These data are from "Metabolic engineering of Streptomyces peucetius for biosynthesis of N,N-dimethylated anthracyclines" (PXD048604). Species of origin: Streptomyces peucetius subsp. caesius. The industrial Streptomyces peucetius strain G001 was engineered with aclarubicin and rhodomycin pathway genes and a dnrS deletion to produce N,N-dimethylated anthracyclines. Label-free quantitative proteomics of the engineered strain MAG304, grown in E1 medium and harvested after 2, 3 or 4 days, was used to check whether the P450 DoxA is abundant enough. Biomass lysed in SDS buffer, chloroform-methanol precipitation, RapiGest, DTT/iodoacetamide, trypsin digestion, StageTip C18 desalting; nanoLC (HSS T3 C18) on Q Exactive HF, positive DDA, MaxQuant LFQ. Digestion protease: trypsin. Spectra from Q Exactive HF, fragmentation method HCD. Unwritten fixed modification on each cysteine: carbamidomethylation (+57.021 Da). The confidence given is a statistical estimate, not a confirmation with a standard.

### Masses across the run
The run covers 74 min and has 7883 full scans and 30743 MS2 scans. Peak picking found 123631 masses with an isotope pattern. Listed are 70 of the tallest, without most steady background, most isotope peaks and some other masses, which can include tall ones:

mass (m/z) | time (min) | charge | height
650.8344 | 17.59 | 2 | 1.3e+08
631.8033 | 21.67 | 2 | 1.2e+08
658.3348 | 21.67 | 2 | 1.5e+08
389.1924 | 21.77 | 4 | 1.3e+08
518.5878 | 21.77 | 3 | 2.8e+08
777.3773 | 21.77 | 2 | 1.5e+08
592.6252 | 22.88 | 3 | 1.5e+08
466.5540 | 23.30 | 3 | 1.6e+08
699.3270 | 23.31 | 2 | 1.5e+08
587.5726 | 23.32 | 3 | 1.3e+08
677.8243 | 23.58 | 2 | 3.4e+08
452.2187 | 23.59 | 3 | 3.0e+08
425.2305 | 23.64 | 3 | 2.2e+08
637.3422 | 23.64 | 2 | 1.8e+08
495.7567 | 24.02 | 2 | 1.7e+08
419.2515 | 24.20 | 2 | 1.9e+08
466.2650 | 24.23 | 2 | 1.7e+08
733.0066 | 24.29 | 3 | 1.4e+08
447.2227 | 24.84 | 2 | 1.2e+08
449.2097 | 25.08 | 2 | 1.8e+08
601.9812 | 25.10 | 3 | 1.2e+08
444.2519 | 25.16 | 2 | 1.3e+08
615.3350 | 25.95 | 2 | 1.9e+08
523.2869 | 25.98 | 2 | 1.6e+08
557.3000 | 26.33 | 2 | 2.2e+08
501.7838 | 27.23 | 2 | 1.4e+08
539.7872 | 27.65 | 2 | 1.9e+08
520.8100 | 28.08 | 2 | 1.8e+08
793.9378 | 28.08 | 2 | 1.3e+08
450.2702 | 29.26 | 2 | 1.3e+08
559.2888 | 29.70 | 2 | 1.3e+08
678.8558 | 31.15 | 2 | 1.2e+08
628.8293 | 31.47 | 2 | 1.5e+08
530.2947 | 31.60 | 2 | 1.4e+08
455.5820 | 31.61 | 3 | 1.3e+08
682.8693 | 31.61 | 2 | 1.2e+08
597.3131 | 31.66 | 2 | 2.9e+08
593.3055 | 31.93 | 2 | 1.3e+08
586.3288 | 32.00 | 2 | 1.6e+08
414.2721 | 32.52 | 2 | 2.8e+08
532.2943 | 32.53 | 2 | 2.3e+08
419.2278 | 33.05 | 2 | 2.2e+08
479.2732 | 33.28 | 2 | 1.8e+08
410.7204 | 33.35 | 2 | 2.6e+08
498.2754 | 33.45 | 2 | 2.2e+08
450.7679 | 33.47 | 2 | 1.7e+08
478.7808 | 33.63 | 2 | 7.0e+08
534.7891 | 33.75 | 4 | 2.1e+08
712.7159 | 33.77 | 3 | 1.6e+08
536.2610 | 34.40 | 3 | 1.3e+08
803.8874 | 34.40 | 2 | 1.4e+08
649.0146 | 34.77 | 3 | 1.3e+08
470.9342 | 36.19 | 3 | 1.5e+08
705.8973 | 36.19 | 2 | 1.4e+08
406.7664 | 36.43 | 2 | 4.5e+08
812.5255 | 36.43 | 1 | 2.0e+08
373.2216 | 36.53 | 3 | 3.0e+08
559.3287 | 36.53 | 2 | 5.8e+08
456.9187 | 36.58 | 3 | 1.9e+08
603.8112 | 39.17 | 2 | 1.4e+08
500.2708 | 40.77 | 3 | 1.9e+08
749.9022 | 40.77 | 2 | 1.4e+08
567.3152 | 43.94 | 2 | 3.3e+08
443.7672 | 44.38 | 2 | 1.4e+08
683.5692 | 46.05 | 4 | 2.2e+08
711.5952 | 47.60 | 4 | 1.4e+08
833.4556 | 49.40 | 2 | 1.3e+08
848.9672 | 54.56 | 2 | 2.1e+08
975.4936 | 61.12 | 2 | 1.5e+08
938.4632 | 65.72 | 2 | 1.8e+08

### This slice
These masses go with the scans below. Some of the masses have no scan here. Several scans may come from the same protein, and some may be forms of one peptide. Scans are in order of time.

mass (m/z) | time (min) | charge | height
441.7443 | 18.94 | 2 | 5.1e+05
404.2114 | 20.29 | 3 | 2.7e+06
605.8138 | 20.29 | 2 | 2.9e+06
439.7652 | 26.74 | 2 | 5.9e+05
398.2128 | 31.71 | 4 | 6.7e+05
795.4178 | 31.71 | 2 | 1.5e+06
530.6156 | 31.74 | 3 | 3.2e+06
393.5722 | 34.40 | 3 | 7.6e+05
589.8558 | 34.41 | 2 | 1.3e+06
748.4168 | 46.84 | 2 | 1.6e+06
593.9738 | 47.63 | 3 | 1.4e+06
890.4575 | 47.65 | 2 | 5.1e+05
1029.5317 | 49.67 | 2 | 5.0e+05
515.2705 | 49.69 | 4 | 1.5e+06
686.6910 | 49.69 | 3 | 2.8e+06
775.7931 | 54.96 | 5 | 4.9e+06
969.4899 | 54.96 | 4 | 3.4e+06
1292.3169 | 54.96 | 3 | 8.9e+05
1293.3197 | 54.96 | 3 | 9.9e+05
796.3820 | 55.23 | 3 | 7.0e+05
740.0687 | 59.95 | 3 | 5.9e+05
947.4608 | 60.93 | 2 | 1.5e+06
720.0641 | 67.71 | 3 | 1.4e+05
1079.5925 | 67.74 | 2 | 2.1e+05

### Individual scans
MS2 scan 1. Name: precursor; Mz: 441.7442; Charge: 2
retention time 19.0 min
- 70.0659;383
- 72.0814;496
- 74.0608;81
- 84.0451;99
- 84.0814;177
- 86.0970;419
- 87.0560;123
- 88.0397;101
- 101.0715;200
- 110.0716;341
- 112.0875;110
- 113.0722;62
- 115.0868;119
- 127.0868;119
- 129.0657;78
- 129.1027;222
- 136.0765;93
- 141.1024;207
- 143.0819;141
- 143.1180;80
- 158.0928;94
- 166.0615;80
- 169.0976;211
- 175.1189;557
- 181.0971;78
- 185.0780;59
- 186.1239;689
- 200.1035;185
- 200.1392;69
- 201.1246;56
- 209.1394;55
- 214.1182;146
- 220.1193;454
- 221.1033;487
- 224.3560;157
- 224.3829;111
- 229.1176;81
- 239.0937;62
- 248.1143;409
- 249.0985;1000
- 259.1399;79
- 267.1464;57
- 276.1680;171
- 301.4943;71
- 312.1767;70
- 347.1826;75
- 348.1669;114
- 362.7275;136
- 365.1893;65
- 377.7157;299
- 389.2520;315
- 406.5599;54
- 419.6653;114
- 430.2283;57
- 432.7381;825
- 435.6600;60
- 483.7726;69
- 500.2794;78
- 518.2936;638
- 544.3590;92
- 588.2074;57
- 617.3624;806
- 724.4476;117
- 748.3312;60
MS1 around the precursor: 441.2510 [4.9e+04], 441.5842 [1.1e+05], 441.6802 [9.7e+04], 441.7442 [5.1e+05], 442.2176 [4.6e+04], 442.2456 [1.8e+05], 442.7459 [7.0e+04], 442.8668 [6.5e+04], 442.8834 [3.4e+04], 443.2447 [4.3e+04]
Fragment annotation: 175.1189 y1 +R | 276.1680 y2 +T | 389.2520 y3 +L | 518.2936 y4 +E | 617.3624 y5 +V | 377.7157 y6++ +H | 365.1893 b3 +QHV | 158.0928 y1-NH3 | 259.1399 y2-NH3 | 500.2794 y4-H2O | 248.1143 b2-H2O | 249.0985 b2-NH3 | 347.1826 b3-H2O | 348.1669 b3-NH3 | 101.0715 a1 | 432.7381 prec-H2O++ | 201.1246 int. VE-CO | 229.1176 int. VE | 72.0814 immonium V | 74.0608 immonium T | 84.0451 immonium E-H2O | 86.0970 immonium L/I | 110.0716 immonium H | 112.0875 immonium R-NH3
Call: QHVELTR
Probability: 99%

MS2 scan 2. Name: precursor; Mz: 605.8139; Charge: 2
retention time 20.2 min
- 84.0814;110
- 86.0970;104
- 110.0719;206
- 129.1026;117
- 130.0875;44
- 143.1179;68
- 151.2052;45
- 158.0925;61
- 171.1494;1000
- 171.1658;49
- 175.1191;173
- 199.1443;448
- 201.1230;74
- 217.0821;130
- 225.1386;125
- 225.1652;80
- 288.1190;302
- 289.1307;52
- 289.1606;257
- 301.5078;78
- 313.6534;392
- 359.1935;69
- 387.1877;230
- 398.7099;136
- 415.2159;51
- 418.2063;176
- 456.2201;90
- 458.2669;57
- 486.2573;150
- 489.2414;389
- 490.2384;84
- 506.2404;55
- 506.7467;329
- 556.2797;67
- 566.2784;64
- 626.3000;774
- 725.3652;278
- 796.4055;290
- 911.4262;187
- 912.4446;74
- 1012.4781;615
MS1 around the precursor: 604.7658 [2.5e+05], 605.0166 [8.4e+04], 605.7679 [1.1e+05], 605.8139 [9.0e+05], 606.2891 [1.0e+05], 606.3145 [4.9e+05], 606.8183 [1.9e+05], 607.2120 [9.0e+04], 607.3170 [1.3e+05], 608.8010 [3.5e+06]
Fragment annotation: 175.1191 y1 +R | 289.1606 y3 +GG | 418.2063 y4 +E | 489.2414 y5 +A | 626.3000 y6 +H | 313.6534 y6++ | 725.3652 y7 +V | 796.4055 y8 +A | 398.7099 y8++ | 911.4262 y9 +D | 456.2201 y9++ | 1012.4781 y10 +T | 506.7467 y10++ | 556.2797 y11++ +V | 199.1443 b2 +VV | 415.2159 b4 +TD | 486.2573 b5 +A | 490.2384 b10++ | 158.0925 y1-NH3 | 171.1494 a2 | 201.1230 int. VT | 217.0821 int. TD | 288.1190 int. TDA | 387.1877 int. VTDA | 110.0719 immonium H
Call: VVTDAVHAEGGR
Probability: 99%
Source protein: NADPH-dependent 2,4-dienoyl-CoA reductase (OGH68_19155, A0ABY6I8Q9)

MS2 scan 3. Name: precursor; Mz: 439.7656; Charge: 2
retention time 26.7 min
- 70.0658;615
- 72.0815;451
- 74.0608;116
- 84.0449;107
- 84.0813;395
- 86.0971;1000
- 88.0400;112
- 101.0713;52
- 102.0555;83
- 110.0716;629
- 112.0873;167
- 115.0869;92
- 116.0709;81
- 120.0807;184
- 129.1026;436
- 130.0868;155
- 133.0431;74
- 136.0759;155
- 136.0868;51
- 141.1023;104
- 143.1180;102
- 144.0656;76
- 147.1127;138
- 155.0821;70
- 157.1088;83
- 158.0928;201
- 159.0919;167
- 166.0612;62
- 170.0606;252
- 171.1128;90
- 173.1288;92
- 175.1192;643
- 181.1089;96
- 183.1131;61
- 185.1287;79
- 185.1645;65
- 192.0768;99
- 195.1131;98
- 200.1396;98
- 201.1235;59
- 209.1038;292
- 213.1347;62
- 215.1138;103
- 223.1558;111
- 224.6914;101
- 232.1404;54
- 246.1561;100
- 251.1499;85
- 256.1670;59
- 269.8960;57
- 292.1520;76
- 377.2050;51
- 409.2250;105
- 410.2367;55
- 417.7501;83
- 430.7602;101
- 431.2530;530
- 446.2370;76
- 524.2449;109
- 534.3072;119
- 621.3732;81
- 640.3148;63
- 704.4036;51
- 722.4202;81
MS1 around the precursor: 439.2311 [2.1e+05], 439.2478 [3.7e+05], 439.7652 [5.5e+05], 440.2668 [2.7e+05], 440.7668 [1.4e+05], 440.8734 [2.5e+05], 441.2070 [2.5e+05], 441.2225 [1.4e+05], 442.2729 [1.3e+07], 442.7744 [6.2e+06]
Fragment annotation: 175.1192 y1 +R | 232.1404 y2 +G | 621.3732 y5 +YLI | 722.4202 y6 +T | 534.3072 b4 | 704.4036 b6 +IG | 157.1088 y1-H2O | 158.0928 y1-NH3 | 215.1138 y2-NH3 | 430.7602 prec-H2O++ | 431.2530 prec-NH3++ | 74.0608 immonium T | 86.0971 immonium L/I | 112.0873 immonium R-NH3 | 136.0759 immonium Y
Call: RTYLIGR
Probability: 99%
Source protein: PrgI family protein (OGH68_17170, A0ABY6I874)

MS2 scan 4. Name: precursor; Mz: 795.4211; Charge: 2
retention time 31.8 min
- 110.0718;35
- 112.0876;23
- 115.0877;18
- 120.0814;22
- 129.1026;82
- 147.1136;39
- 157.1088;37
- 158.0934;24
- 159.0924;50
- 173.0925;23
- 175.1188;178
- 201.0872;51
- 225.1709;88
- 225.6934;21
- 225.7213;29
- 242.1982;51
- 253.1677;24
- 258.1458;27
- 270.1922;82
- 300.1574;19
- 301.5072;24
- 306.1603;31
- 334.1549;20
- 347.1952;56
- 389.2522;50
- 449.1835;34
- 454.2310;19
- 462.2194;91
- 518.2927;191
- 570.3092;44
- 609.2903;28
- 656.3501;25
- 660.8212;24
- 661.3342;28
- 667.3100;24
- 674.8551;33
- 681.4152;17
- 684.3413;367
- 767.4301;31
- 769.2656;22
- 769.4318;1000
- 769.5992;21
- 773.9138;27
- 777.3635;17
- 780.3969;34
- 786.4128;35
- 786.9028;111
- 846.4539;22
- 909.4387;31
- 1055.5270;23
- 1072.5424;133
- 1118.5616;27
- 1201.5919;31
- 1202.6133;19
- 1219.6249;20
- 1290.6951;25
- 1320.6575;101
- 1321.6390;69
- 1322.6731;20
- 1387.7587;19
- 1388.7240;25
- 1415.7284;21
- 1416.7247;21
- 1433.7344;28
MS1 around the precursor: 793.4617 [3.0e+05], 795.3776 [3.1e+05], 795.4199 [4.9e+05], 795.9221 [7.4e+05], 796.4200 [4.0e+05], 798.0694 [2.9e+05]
Fragment annotation: 175.1188 y1 +R | 389.2522 y3 +TL | 518.2927 y4 +E | 780.3969 y6 +FD | 909.4387 y7 +E | 1320.6575 y11 | 660.8212 y11++ | 1433.7344 y12 +I | 270.1922 b2 +RI | 681.4152 b6 | 1072.5424 b9 +EFD | 1201.5919 b10 +E | 1415.7284 b12 +TL | 157.1088 y1-H2O | 158.0934 y1-NH3 | 1416.7247 y12-NH3 | 253.1677 b2-NH3 | 1055.5270 b9-NH3 | 242.1982 a2 | 786.4128 prec-H2O++ | 786.9028 prec-NH3++ | 112.0876 immonium R-NH3 | 120.0814 immonium F
Call: RIPGKEEFDETLR
Probability: 99%
Source protein: NADPH-dependent 2,4-dienoyl-CoA reductase (OGH68_19155, A0ABY6I8Q9)

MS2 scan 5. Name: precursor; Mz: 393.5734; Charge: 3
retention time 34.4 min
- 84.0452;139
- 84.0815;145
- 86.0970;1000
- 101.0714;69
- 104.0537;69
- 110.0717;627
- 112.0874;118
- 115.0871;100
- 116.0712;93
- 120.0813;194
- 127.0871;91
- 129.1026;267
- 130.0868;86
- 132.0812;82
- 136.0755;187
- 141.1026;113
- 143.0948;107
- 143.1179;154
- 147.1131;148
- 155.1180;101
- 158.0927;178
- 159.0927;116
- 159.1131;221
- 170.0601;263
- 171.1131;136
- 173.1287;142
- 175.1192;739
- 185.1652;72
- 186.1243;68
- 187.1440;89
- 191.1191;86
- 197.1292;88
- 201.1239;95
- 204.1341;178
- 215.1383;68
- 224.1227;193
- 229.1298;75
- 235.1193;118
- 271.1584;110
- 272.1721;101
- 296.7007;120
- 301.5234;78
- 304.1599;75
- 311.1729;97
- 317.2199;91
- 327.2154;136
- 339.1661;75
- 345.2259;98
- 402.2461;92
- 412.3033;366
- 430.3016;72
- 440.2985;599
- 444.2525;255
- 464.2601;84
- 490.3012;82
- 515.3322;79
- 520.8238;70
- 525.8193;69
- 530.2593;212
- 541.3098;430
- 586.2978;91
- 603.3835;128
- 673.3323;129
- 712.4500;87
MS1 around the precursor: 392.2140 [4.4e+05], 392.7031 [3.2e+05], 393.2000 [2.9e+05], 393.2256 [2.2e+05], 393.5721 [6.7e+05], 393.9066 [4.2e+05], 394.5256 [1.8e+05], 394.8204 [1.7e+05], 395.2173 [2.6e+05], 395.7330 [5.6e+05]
Fragment annotation: 116.0712 y1 +P | 272.1721 y2 +R | 444.2525 y4 +AT | 541.3098 y5 +P | 271.1584 y5++ | 327.2154 b3 +RLG | 440.2985 b4 +L | 127.0871 b2-NH3++ | 412.3033 a4 | 86.0970 immonium L/I | 112.0874 immonium R-NH3
Call: RLGLPTPATRP
Probability: 99%

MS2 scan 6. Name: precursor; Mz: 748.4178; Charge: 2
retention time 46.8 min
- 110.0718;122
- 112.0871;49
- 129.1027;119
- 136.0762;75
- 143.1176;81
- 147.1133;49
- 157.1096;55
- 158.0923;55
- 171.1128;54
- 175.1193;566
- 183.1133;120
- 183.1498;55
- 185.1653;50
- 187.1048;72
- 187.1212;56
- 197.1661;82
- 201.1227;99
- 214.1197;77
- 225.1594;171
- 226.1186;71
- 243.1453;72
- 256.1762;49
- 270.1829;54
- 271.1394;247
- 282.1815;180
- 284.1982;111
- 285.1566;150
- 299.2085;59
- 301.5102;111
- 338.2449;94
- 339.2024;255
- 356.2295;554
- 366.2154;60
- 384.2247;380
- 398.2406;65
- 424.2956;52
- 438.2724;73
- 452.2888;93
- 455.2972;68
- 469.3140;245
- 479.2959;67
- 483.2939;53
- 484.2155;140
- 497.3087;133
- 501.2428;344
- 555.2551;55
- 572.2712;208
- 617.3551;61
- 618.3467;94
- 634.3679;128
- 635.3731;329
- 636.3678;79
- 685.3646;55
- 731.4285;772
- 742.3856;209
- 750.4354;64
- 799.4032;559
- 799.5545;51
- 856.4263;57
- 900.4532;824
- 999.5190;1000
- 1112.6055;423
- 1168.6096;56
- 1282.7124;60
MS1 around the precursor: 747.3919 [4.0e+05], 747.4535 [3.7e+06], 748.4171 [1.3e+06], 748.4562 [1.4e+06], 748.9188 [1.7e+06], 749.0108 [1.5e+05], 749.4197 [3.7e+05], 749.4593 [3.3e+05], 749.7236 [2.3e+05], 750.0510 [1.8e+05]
Fragment annotation: 175.1193 y1 +R | 501.2428 y4 +PND | 685.3646 y6 +IA | 742.3856 y7 +G | 799.4032 y8 +G | 900.4532 y9 +T | 999.5190 y10 +V | 1112.6055 y11 +I | 1282.7124 y13 +GL | 214.1197 b3 +GGV | 271.1394 b4 +G | 384.2247 b5 +L | 497.3087 b6 +I | 157.1096 y1-H2O | 158.0923 y1-NH3 | 484.2155 y4-NH3 | 555.2551 y5-NH3 | 366.2154 b5-H2O | 479.2959 b6-H2O | 243.1453 a4 | 356.2295 a5 | 469.3140 a6 | 143.1176 int. GL-CO | 171.1128 int. GL | 183.1133 int. VT-H2O | 201.1227 int. VT | 270.1829 int. VGL | 282.1815 int. IAP | 284.1982 int. GLI | 339.2024 int. GIAP | 112.0871 immonium R-NH3
Call: GGVGLIVTGGIAPNDR
Probability: 99%
Source protein: NADPH-dependent 2,4-dienoyl-CoA reductase (OGH68_19155, A0ABY6I8Q9)

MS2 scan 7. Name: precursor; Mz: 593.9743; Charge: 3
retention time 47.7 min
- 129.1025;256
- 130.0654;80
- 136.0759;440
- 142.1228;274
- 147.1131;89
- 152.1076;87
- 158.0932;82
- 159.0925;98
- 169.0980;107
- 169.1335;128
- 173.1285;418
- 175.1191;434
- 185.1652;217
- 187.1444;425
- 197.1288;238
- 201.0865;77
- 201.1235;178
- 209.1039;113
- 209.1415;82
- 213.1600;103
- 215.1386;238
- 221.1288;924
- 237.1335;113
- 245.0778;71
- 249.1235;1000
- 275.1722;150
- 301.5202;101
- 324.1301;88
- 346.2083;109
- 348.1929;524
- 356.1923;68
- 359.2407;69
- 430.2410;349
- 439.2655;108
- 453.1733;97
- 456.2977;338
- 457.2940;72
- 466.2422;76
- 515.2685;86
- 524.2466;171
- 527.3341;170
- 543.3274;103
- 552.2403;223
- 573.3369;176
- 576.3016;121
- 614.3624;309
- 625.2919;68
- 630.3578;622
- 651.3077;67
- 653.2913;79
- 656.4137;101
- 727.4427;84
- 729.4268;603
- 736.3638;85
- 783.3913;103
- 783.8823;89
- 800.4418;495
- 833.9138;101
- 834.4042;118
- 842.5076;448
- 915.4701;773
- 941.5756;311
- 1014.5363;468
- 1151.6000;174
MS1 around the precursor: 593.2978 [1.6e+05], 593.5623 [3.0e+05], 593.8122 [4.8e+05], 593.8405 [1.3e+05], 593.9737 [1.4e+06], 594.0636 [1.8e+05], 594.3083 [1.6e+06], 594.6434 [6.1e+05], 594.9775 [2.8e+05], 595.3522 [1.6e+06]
Fragment annotation: 175.1191 y1 +R | 359.2407 y3 +AL | 456.2977 y4 +P | 527.3341 y5 +A | 614.3624 y6 +S | 800.4418 y7 +W | 915.4701 y8 +D | 1014.5363 y9 +V | 1151.6000 y10 +H | 576.3016 y10++ | 783.3913 y14++ | 833.9138 y15++ +T | 215.1386 b2 +IT | 158.0932 y1-NH3 | 439.2655 y4-NH3 | 197.1288 b2-H2O | 187.1444 a2 | 324.1301 int. DAH | 453.1733 int. EDAH | 159.0925 immonium W
Call: ITVEDAHVDWSAPALR
Probability: 99%

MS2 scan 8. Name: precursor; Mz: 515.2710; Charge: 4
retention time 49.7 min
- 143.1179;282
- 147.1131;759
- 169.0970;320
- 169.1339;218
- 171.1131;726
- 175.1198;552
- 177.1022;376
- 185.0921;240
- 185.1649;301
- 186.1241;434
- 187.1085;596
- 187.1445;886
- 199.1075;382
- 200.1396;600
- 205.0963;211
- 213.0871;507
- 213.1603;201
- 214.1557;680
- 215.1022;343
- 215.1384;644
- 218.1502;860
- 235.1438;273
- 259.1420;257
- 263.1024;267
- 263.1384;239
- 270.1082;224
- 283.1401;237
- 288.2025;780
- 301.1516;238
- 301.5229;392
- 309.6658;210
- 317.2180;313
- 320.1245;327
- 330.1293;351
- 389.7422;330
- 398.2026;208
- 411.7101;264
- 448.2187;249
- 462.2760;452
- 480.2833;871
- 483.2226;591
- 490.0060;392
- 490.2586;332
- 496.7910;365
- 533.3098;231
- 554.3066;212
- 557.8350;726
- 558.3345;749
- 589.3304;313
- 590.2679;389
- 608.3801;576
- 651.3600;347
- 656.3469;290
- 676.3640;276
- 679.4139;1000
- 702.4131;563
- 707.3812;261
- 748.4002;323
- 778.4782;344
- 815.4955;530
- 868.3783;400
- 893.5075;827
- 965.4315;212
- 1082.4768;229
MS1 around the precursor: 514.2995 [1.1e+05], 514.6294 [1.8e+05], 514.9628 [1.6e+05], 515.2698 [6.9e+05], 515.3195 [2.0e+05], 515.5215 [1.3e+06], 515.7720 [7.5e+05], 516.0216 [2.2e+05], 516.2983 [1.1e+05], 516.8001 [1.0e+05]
Fragment annotation: 147.1131 y1 +K | 218.1502 y2 +A | 317.2180 y3 +V | 480.2833 y4 +Y | 608.3801 y5 +K | 679.4139 y6 +A | 778.4782 y7 +V | 389.7422 y7++ | 893.5075 y8 +D | 496.7910 y9++ +V | 554.3066 y10++ +D | 656.3469 y12++ +GF | 490.0060 y18++++ | 199.1075 b2 +TP | 200.1396 y2-H2O | 171.1131 a2 | 270.1082 int. PDG | 301.1516 int. DGK | 320.1245 int. GFD | 330.1293 int. DVD | 398.2026 int. PDGK | 448.2187 int. DGKF | 490.2586 y18++++ M+1
Call: TPDGKFTGFDVDVAKYVAK
Probability: 99%

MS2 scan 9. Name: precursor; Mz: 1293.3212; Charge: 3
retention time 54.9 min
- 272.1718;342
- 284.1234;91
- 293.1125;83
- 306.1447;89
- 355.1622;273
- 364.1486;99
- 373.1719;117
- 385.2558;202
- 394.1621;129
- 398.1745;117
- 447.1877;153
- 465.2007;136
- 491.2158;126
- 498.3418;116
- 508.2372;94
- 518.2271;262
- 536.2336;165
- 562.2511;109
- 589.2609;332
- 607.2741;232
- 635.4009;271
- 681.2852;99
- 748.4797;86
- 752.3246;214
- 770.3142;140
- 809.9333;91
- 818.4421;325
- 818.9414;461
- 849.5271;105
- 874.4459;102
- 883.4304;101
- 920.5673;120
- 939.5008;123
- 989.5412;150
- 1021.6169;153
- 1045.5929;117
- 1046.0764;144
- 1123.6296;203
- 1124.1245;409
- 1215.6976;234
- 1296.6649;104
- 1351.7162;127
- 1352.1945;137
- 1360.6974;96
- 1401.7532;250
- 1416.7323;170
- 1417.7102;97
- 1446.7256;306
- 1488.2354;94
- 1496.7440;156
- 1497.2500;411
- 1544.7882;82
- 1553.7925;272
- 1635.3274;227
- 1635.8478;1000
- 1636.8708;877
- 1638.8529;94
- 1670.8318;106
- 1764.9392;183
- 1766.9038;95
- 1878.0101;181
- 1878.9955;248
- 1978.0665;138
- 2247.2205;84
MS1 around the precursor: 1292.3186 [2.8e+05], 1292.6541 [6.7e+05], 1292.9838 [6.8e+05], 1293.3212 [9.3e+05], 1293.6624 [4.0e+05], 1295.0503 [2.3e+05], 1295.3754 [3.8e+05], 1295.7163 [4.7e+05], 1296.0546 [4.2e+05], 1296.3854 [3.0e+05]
Fragment annotation: 272.1718 y2 +PR | 385.2558 y3 +L | 498.3418 y4 +L | 635.4009 y5 +H | 748.4797 y6 +I | 849.5271 y7 +T | 920.5673 y8 +A | 1021.6169 y9 +T | 1215.6976 y11 +GH | 1401.7532 y13 +GE | 1635.8478 y15 +PH | 818.4421 y15++ | 1764.9392 y16 +E | 1878.0101 y17 +L | 939.5008 y17++ | 1045.5929 y19++ +LV | 1123.6296 y21++ +GV | 1360.6974 y25++ | 1446.7256 y27++ +GD | 1497.2500 y28++ +T | 1553.7925 y29++ +L | 1635.3274 y30++ +Y | 1670.8318 y31++ +A | 373.1719 b4 | 536.2336 b5 +Y | 607.2741 b6 +A | 883.4304 b8 +YL | 809.9333 y15-NH3++ | 874.4459 y16-NH3++ | 1351.7162 y25-H2O++ | 1352.1945 y25-NH3++ | 1488.2354 y28-H2O++ | 1544.7882 y29-H2O++ | 355.1622 b4-H2O | 518.2271 b5-H2O | 589.2609 b6-H2O | 752.3246 b7-H2O | 508.2372 a5 | 293.1125 int. EY | 364.1486 int. EYA | 394.1621 int. TEY | 398.1745 int. YAY | 465.2007 int. ATEY | 818.9414 y15++ M+1 | 1124.1245 y21++ M+1
Call: AATEYAYLTGDQ[Deamidated]TEDGVLVLEPHGEGHTATIHLLPR at M+2
Probability: 90%

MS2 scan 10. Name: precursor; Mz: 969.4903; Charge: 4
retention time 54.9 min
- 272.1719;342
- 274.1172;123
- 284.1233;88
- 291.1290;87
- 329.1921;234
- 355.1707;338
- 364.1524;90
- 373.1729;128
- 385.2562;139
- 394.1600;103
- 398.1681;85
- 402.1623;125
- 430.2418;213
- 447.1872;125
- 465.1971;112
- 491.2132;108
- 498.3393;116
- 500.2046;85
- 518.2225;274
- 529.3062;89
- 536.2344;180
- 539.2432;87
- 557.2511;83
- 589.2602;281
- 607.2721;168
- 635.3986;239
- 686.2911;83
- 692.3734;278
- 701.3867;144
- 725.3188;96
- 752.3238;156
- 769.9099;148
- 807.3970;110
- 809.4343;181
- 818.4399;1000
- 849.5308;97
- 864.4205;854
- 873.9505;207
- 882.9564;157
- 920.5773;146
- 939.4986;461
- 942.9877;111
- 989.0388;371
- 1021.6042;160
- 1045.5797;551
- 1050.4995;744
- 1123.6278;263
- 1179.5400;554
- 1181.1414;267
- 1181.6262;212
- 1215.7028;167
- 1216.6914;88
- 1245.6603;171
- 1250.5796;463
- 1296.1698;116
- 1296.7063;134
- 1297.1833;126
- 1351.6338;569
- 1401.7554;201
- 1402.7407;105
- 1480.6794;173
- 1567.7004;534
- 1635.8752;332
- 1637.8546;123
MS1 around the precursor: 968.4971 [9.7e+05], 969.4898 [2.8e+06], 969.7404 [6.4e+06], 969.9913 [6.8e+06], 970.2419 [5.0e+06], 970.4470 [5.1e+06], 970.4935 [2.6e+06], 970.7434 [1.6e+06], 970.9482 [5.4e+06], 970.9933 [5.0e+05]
Fragment annotation: 272.1719 y2 +PR | 385.2562 y3 +L | 498.3393 y4 +L | 635.3986 y5 +H | 849.5308 y7 +TI | 920.5773 y8 +A | 1021.6042 y9 +T | 1215.7028 y11 +GH | 1401.7554 y13 +GE | 701.3867 y13++ | 769.9099 y14++ +H | 1635.8752 y15 +P | 818.4399 y15++ | 882.9564 y16++ +E | 939.4986 y17++ +L | 989.0388 y18++ +V | 1045.5797 y19++ +L | 1123.6278 y21++ +GV | 1181.1414 y22++ +D | 1245.6603 y23++ +E | 1296.1698 y24++ +T | 373.1729 b4 | 536.2344 b5 +Y | 607.2721 b6 +A | 692.3734 y13-H2O++ | 809.4343 y15-H2O++ | 873.9505 y16-H2O++ | 518.2225 b5-H2O | 589.2602 b6-H2O | 752.3238 b7-H2O | 364.1524 int. EYA | 394.1600 int. TEY | 398.1681 int. YAY | 402.1623 int. TGDQ | 465.1971 int. ATEY
Call: AATEYAYLTGDQTEDGVLVLEPHGEGHTATIHLLPR
Probability: 99%

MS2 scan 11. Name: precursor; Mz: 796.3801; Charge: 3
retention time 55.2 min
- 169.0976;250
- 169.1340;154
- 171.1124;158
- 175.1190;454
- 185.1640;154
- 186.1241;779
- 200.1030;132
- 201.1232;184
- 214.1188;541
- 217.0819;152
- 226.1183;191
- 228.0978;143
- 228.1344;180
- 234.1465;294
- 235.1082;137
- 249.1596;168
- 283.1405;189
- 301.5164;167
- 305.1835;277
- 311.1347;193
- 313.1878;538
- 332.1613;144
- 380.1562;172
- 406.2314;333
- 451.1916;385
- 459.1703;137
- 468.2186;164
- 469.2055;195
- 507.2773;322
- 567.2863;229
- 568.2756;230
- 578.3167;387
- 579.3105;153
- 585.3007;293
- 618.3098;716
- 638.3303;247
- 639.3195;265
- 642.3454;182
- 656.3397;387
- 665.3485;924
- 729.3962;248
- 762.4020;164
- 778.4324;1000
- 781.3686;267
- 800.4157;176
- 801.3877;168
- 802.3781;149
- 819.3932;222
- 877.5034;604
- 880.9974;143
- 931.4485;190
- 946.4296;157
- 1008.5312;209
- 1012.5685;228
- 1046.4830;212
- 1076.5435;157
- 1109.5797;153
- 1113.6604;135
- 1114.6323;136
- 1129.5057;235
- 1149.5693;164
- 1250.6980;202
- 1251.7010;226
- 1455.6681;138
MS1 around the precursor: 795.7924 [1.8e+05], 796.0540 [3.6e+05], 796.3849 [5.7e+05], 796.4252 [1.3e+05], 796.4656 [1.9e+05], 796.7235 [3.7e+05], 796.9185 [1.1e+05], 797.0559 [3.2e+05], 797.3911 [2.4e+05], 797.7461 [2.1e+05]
Fragment annotation: 234.1465 y2 +SK | 305.1835 y3 +A | 618.3098 y6 +PTD | 781.3686 y7 +Y | 1129.5057 y10 +SNF | 228.1344 b3 +AGV | 946.4296 b10
Call: AGVEQADGFAVNVSNFYPTDASK
Probability: 90%

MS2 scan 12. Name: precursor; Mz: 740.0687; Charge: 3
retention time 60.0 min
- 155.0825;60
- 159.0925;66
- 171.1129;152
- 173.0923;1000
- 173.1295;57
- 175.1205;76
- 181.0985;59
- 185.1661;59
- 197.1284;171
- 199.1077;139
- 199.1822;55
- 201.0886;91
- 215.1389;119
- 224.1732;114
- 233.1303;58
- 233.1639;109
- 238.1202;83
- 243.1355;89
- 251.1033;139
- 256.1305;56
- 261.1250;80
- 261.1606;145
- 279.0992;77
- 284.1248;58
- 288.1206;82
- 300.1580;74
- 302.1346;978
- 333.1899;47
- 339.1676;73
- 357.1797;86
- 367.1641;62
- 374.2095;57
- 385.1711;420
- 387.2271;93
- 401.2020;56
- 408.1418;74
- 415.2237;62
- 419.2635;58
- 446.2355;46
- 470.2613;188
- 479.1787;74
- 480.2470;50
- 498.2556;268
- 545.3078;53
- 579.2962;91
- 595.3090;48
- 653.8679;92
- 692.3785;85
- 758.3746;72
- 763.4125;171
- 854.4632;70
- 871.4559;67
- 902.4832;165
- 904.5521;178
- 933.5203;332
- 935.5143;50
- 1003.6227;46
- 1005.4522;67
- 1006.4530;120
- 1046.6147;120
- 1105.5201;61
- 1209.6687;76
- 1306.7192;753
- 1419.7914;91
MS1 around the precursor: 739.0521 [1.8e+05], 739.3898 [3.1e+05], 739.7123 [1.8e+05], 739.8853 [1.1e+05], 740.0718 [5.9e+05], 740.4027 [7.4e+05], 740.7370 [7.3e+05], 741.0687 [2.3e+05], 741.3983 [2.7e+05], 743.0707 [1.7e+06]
Fragment annotation: 419.2635 y4 | 579.2962 y5 +C | 692.3785 y6 +L | 763.4125 y7 +A | 933.5203 y9 +GI | 1046.6147 y10 +I | 1209.6687 y11 +Y | 1306.7192 y12 +P | 653.8679 y12++ | 1419.7914 y13 +L | 902.4832 y17++ | 173.0923 b2 +TA | 302.1346 b3 +E | 415.2237 b4 +I | 155.0825 b2-H2O | 284.1248 b3-H2O | 595.3090 b6-H2O | 387.2271 a4 | 171.1129 int. IG | 181.0985 int. PT-H2O | 199.1077 int. PT | 201.0886 int. AE | 215.1389 int. EI-CO | 233.1303 int. PY-CO | 238.1202 int. PTG-H2O | 243.1355 int. EI | 256.1305 int. PTG | 261.1250 int. PY | 288.1206 int. TGE | 300.1580 int. GEL | 374.2095 int. LPY | 385.1711 int. PTGE | 401.2020 int. TGEL | 498.2556 int. PTGEL
Call: TAEIPTGELPYIGIALCGSKK
Probability: 99%

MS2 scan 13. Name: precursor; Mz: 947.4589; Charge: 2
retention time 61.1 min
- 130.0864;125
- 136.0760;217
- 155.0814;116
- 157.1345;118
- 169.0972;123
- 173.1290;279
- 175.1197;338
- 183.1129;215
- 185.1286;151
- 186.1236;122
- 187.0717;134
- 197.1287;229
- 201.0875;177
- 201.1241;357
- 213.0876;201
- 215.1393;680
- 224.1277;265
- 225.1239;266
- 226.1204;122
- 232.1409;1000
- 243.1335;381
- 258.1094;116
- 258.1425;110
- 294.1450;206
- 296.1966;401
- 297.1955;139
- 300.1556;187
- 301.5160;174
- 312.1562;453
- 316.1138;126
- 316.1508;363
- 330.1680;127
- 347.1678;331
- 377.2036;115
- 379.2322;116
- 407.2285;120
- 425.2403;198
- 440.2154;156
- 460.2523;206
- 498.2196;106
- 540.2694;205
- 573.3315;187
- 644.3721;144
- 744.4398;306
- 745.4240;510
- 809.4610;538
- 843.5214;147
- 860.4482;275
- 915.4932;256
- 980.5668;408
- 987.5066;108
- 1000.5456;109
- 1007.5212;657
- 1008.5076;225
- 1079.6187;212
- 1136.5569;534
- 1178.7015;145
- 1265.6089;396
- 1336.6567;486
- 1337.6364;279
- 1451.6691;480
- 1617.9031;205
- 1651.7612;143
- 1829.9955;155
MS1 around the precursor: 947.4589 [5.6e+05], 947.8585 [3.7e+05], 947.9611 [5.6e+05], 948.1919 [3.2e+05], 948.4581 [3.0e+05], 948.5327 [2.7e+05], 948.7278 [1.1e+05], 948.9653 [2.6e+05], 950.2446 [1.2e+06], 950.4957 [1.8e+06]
Fragment annotation: 175.1197 y1 +R | 232.1409 y2 +G | 347.1678 y3 +D | 460.2523 y4 +I | 573.3315 y5 +L | 644.3721 y6 +A | 745.4240 y7 +T | 860.4482 y8 +D | 1007.5212 y9 +F | 1136.5569 y10 +E | 1265.6089 y11 +E | 1336.6567 y12 +A | 1451.6691 y13 +D | 1651.7612 y15 +SL | 243.1335 b2 +EL | 330.1680 b3 +S | 225.1239 b2-H2O | 312.1562 b3-H2O | 425.2403 b4-H2O | 540.2694 b5-H2O | 215.1393 a2 | 157.1345 int. AL-CO | 173.1290 int. LS-CO | 183.1129 int. LS-H2O | 185.1286 int. AL | 187.0717 int. DA | 201.0875 int. AE | 201.1241 int. LS | 300.1556 int. LDA | 316.1138 int. DAE | 316.1508 int. SLD
Call: ELSLDAEEFDTALIDGR
Probability: 99%

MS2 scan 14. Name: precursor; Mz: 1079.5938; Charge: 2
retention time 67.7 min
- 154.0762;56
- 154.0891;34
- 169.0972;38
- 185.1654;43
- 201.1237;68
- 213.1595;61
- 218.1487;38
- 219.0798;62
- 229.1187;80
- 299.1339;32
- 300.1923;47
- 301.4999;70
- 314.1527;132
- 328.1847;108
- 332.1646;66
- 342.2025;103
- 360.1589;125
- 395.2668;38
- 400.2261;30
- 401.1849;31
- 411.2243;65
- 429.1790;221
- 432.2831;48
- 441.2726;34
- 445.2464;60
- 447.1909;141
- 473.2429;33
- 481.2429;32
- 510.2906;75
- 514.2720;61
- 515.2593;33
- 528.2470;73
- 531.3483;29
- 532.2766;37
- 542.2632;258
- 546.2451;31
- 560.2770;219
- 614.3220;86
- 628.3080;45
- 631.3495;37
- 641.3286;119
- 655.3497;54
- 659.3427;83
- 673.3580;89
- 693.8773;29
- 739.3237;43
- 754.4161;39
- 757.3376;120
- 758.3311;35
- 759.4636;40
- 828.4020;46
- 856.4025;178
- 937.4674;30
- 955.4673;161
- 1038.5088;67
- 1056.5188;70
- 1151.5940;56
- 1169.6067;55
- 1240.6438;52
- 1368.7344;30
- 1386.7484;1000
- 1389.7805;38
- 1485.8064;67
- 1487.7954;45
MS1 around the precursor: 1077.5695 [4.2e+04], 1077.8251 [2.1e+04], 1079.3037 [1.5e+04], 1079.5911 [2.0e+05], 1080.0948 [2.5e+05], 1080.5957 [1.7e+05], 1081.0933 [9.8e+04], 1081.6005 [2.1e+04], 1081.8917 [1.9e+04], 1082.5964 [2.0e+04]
Fragment annotation: 218.1487 y2 +AK | 432.2831 y4 +TL | 531.3483 y5 +V | 759.4636 y7 +EV | 1386.7484 y14 | 693.8773 y14++ | 1485.8064 y15 +V | 201.1237 b2 +LS | 332.1646 b3 +M | 445.2464 b4 +L | 560.2770 b5 +D | 673.3580 b6 +L | 1368.7344 y14-H2O | 314.1527 b3-H2O | 542.2632 b5-H2O | 655.3497 b6-H2O | 754.4161 b7-H2O | 532.2766 a5 | 185.1654 int. LV-CO | 213.1595 int. LV | 219.0798 int. SM | 229.1187 int. LD | 299.1339 int. PGGS | 300.1923 int. VVT | 328.1847 int. DLV | 342.2025 int. LDL | 360.1589 int. MLD | 441.2726 int. LDLV | 447.1909 int. SMLD | 473.2429 int. MLDL
Call: LSMLDLVPGGSSLEEVVTLAK
Probability: 99%
Source protein: NADPH-dependent 2,4-dienoyl-CoA reductase (OGH68_19155, A0ABY6I8Q9)

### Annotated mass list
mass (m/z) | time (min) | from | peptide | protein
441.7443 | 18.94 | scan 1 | QHVELTR | -
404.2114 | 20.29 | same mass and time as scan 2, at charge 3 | VVTDAVHAEGGR | NADPH-dependent 2,4-dienoyl-CoA reductase (A0ABY6I8Q9)
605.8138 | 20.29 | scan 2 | VVTDAVHAEGGR | NADPH-dependent 2,4-dienoyl-CoA reductase (A0ABY6I8Q9)
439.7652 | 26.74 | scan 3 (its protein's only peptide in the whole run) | RTYLIGR | PrgI family protein (A0ABY6I874) (rests on one peptide)
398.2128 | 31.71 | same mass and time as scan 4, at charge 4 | RIPGKEEFDETLR | NADPH-dependent 2,4-dienoyl-CoA reductase (A0ABY6I8Q9)
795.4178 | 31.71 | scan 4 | RIPGKEEFDETLR | NADPH-dependent 2,4-dienoyl-CoA reductase (A0ABY6I8Q9)
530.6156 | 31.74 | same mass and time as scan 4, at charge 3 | RIPGKEEFDETLR | NADPH-dependent 2,4-dienoyl-CoA reductase (A0ABY6I8Q9)
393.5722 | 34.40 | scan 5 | RLGLPTPATRP | -
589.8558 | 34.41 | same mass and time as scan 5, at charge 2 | RLGLPTPATRP | -
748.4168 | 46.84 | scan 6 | GGVGLIVTGGIAPNDR | NADPH-dependent 2,4-dienoyl-CoA reductase (A0ABY6I8Q9)
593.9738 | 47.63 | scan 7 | ITVEDAHVDWSAPALR | -
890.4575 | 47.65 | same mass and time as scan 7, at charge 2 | ITVEDAHVDWSAPALR | -
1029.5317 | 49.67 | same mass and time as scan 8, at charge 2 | TPDGKFTGFDVDVAKYVAK | -
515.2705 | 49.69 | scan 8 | TPDGKFTGFDVDVAKYVAK | -
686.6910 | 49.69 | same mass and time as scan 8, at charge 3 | TPDGKFTGFDVDVAKYVAK | -
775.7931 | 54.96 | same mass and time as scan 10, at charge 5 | AATEYAYLTGDQTEDGVLVLEPHGEGHTATIHLLPR | -
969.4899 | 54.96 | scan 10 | AATEYAYLTGDQTEDGVLVLEPHGEGHTATIHLLPR | -
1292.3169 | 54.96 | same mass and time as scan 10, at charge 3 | AATEYAYLTGDQTEDGVLVLEPHGEGHTATIHLLPR | -
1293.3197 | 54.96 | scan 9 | AATEYAYLTGDQ[Deamidated]TEDGVLVLEPHGEGHTATIHLLPR at M+2 | -
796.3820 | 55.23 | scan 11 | AGVEQADGFAVNVSNFYPTDASK | -
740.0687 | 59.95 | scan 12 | TAEIPTGELPYIGIALCGSKK | -
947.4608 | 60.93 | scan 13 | ELSLDAEEFDTALIDGR | -
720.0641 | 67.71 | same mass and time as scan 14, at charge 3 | LSMLDLVPGGSSLEEVVTLAK | NADPH-dependent 2,4-dienoyl-CoA reductase (A0ABY6I8Q9)
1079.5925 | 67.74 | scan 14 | LSMLDLVPGGSSLEEVVTLAK | NADPH-dependent 2,4-dienoyl-CoA reductase (A0ABY6I8Q9)

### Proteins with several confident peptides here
- Scans 2, 4, 6 and 14: 4 peptides of NADPH-dependent 2,4-dienoyl-CoA reductase (OGH68_19155, A0ABY6I8Q9). These scans cover residues 62-77, 98-109, 228-248 and 430-442 of its 684 residues.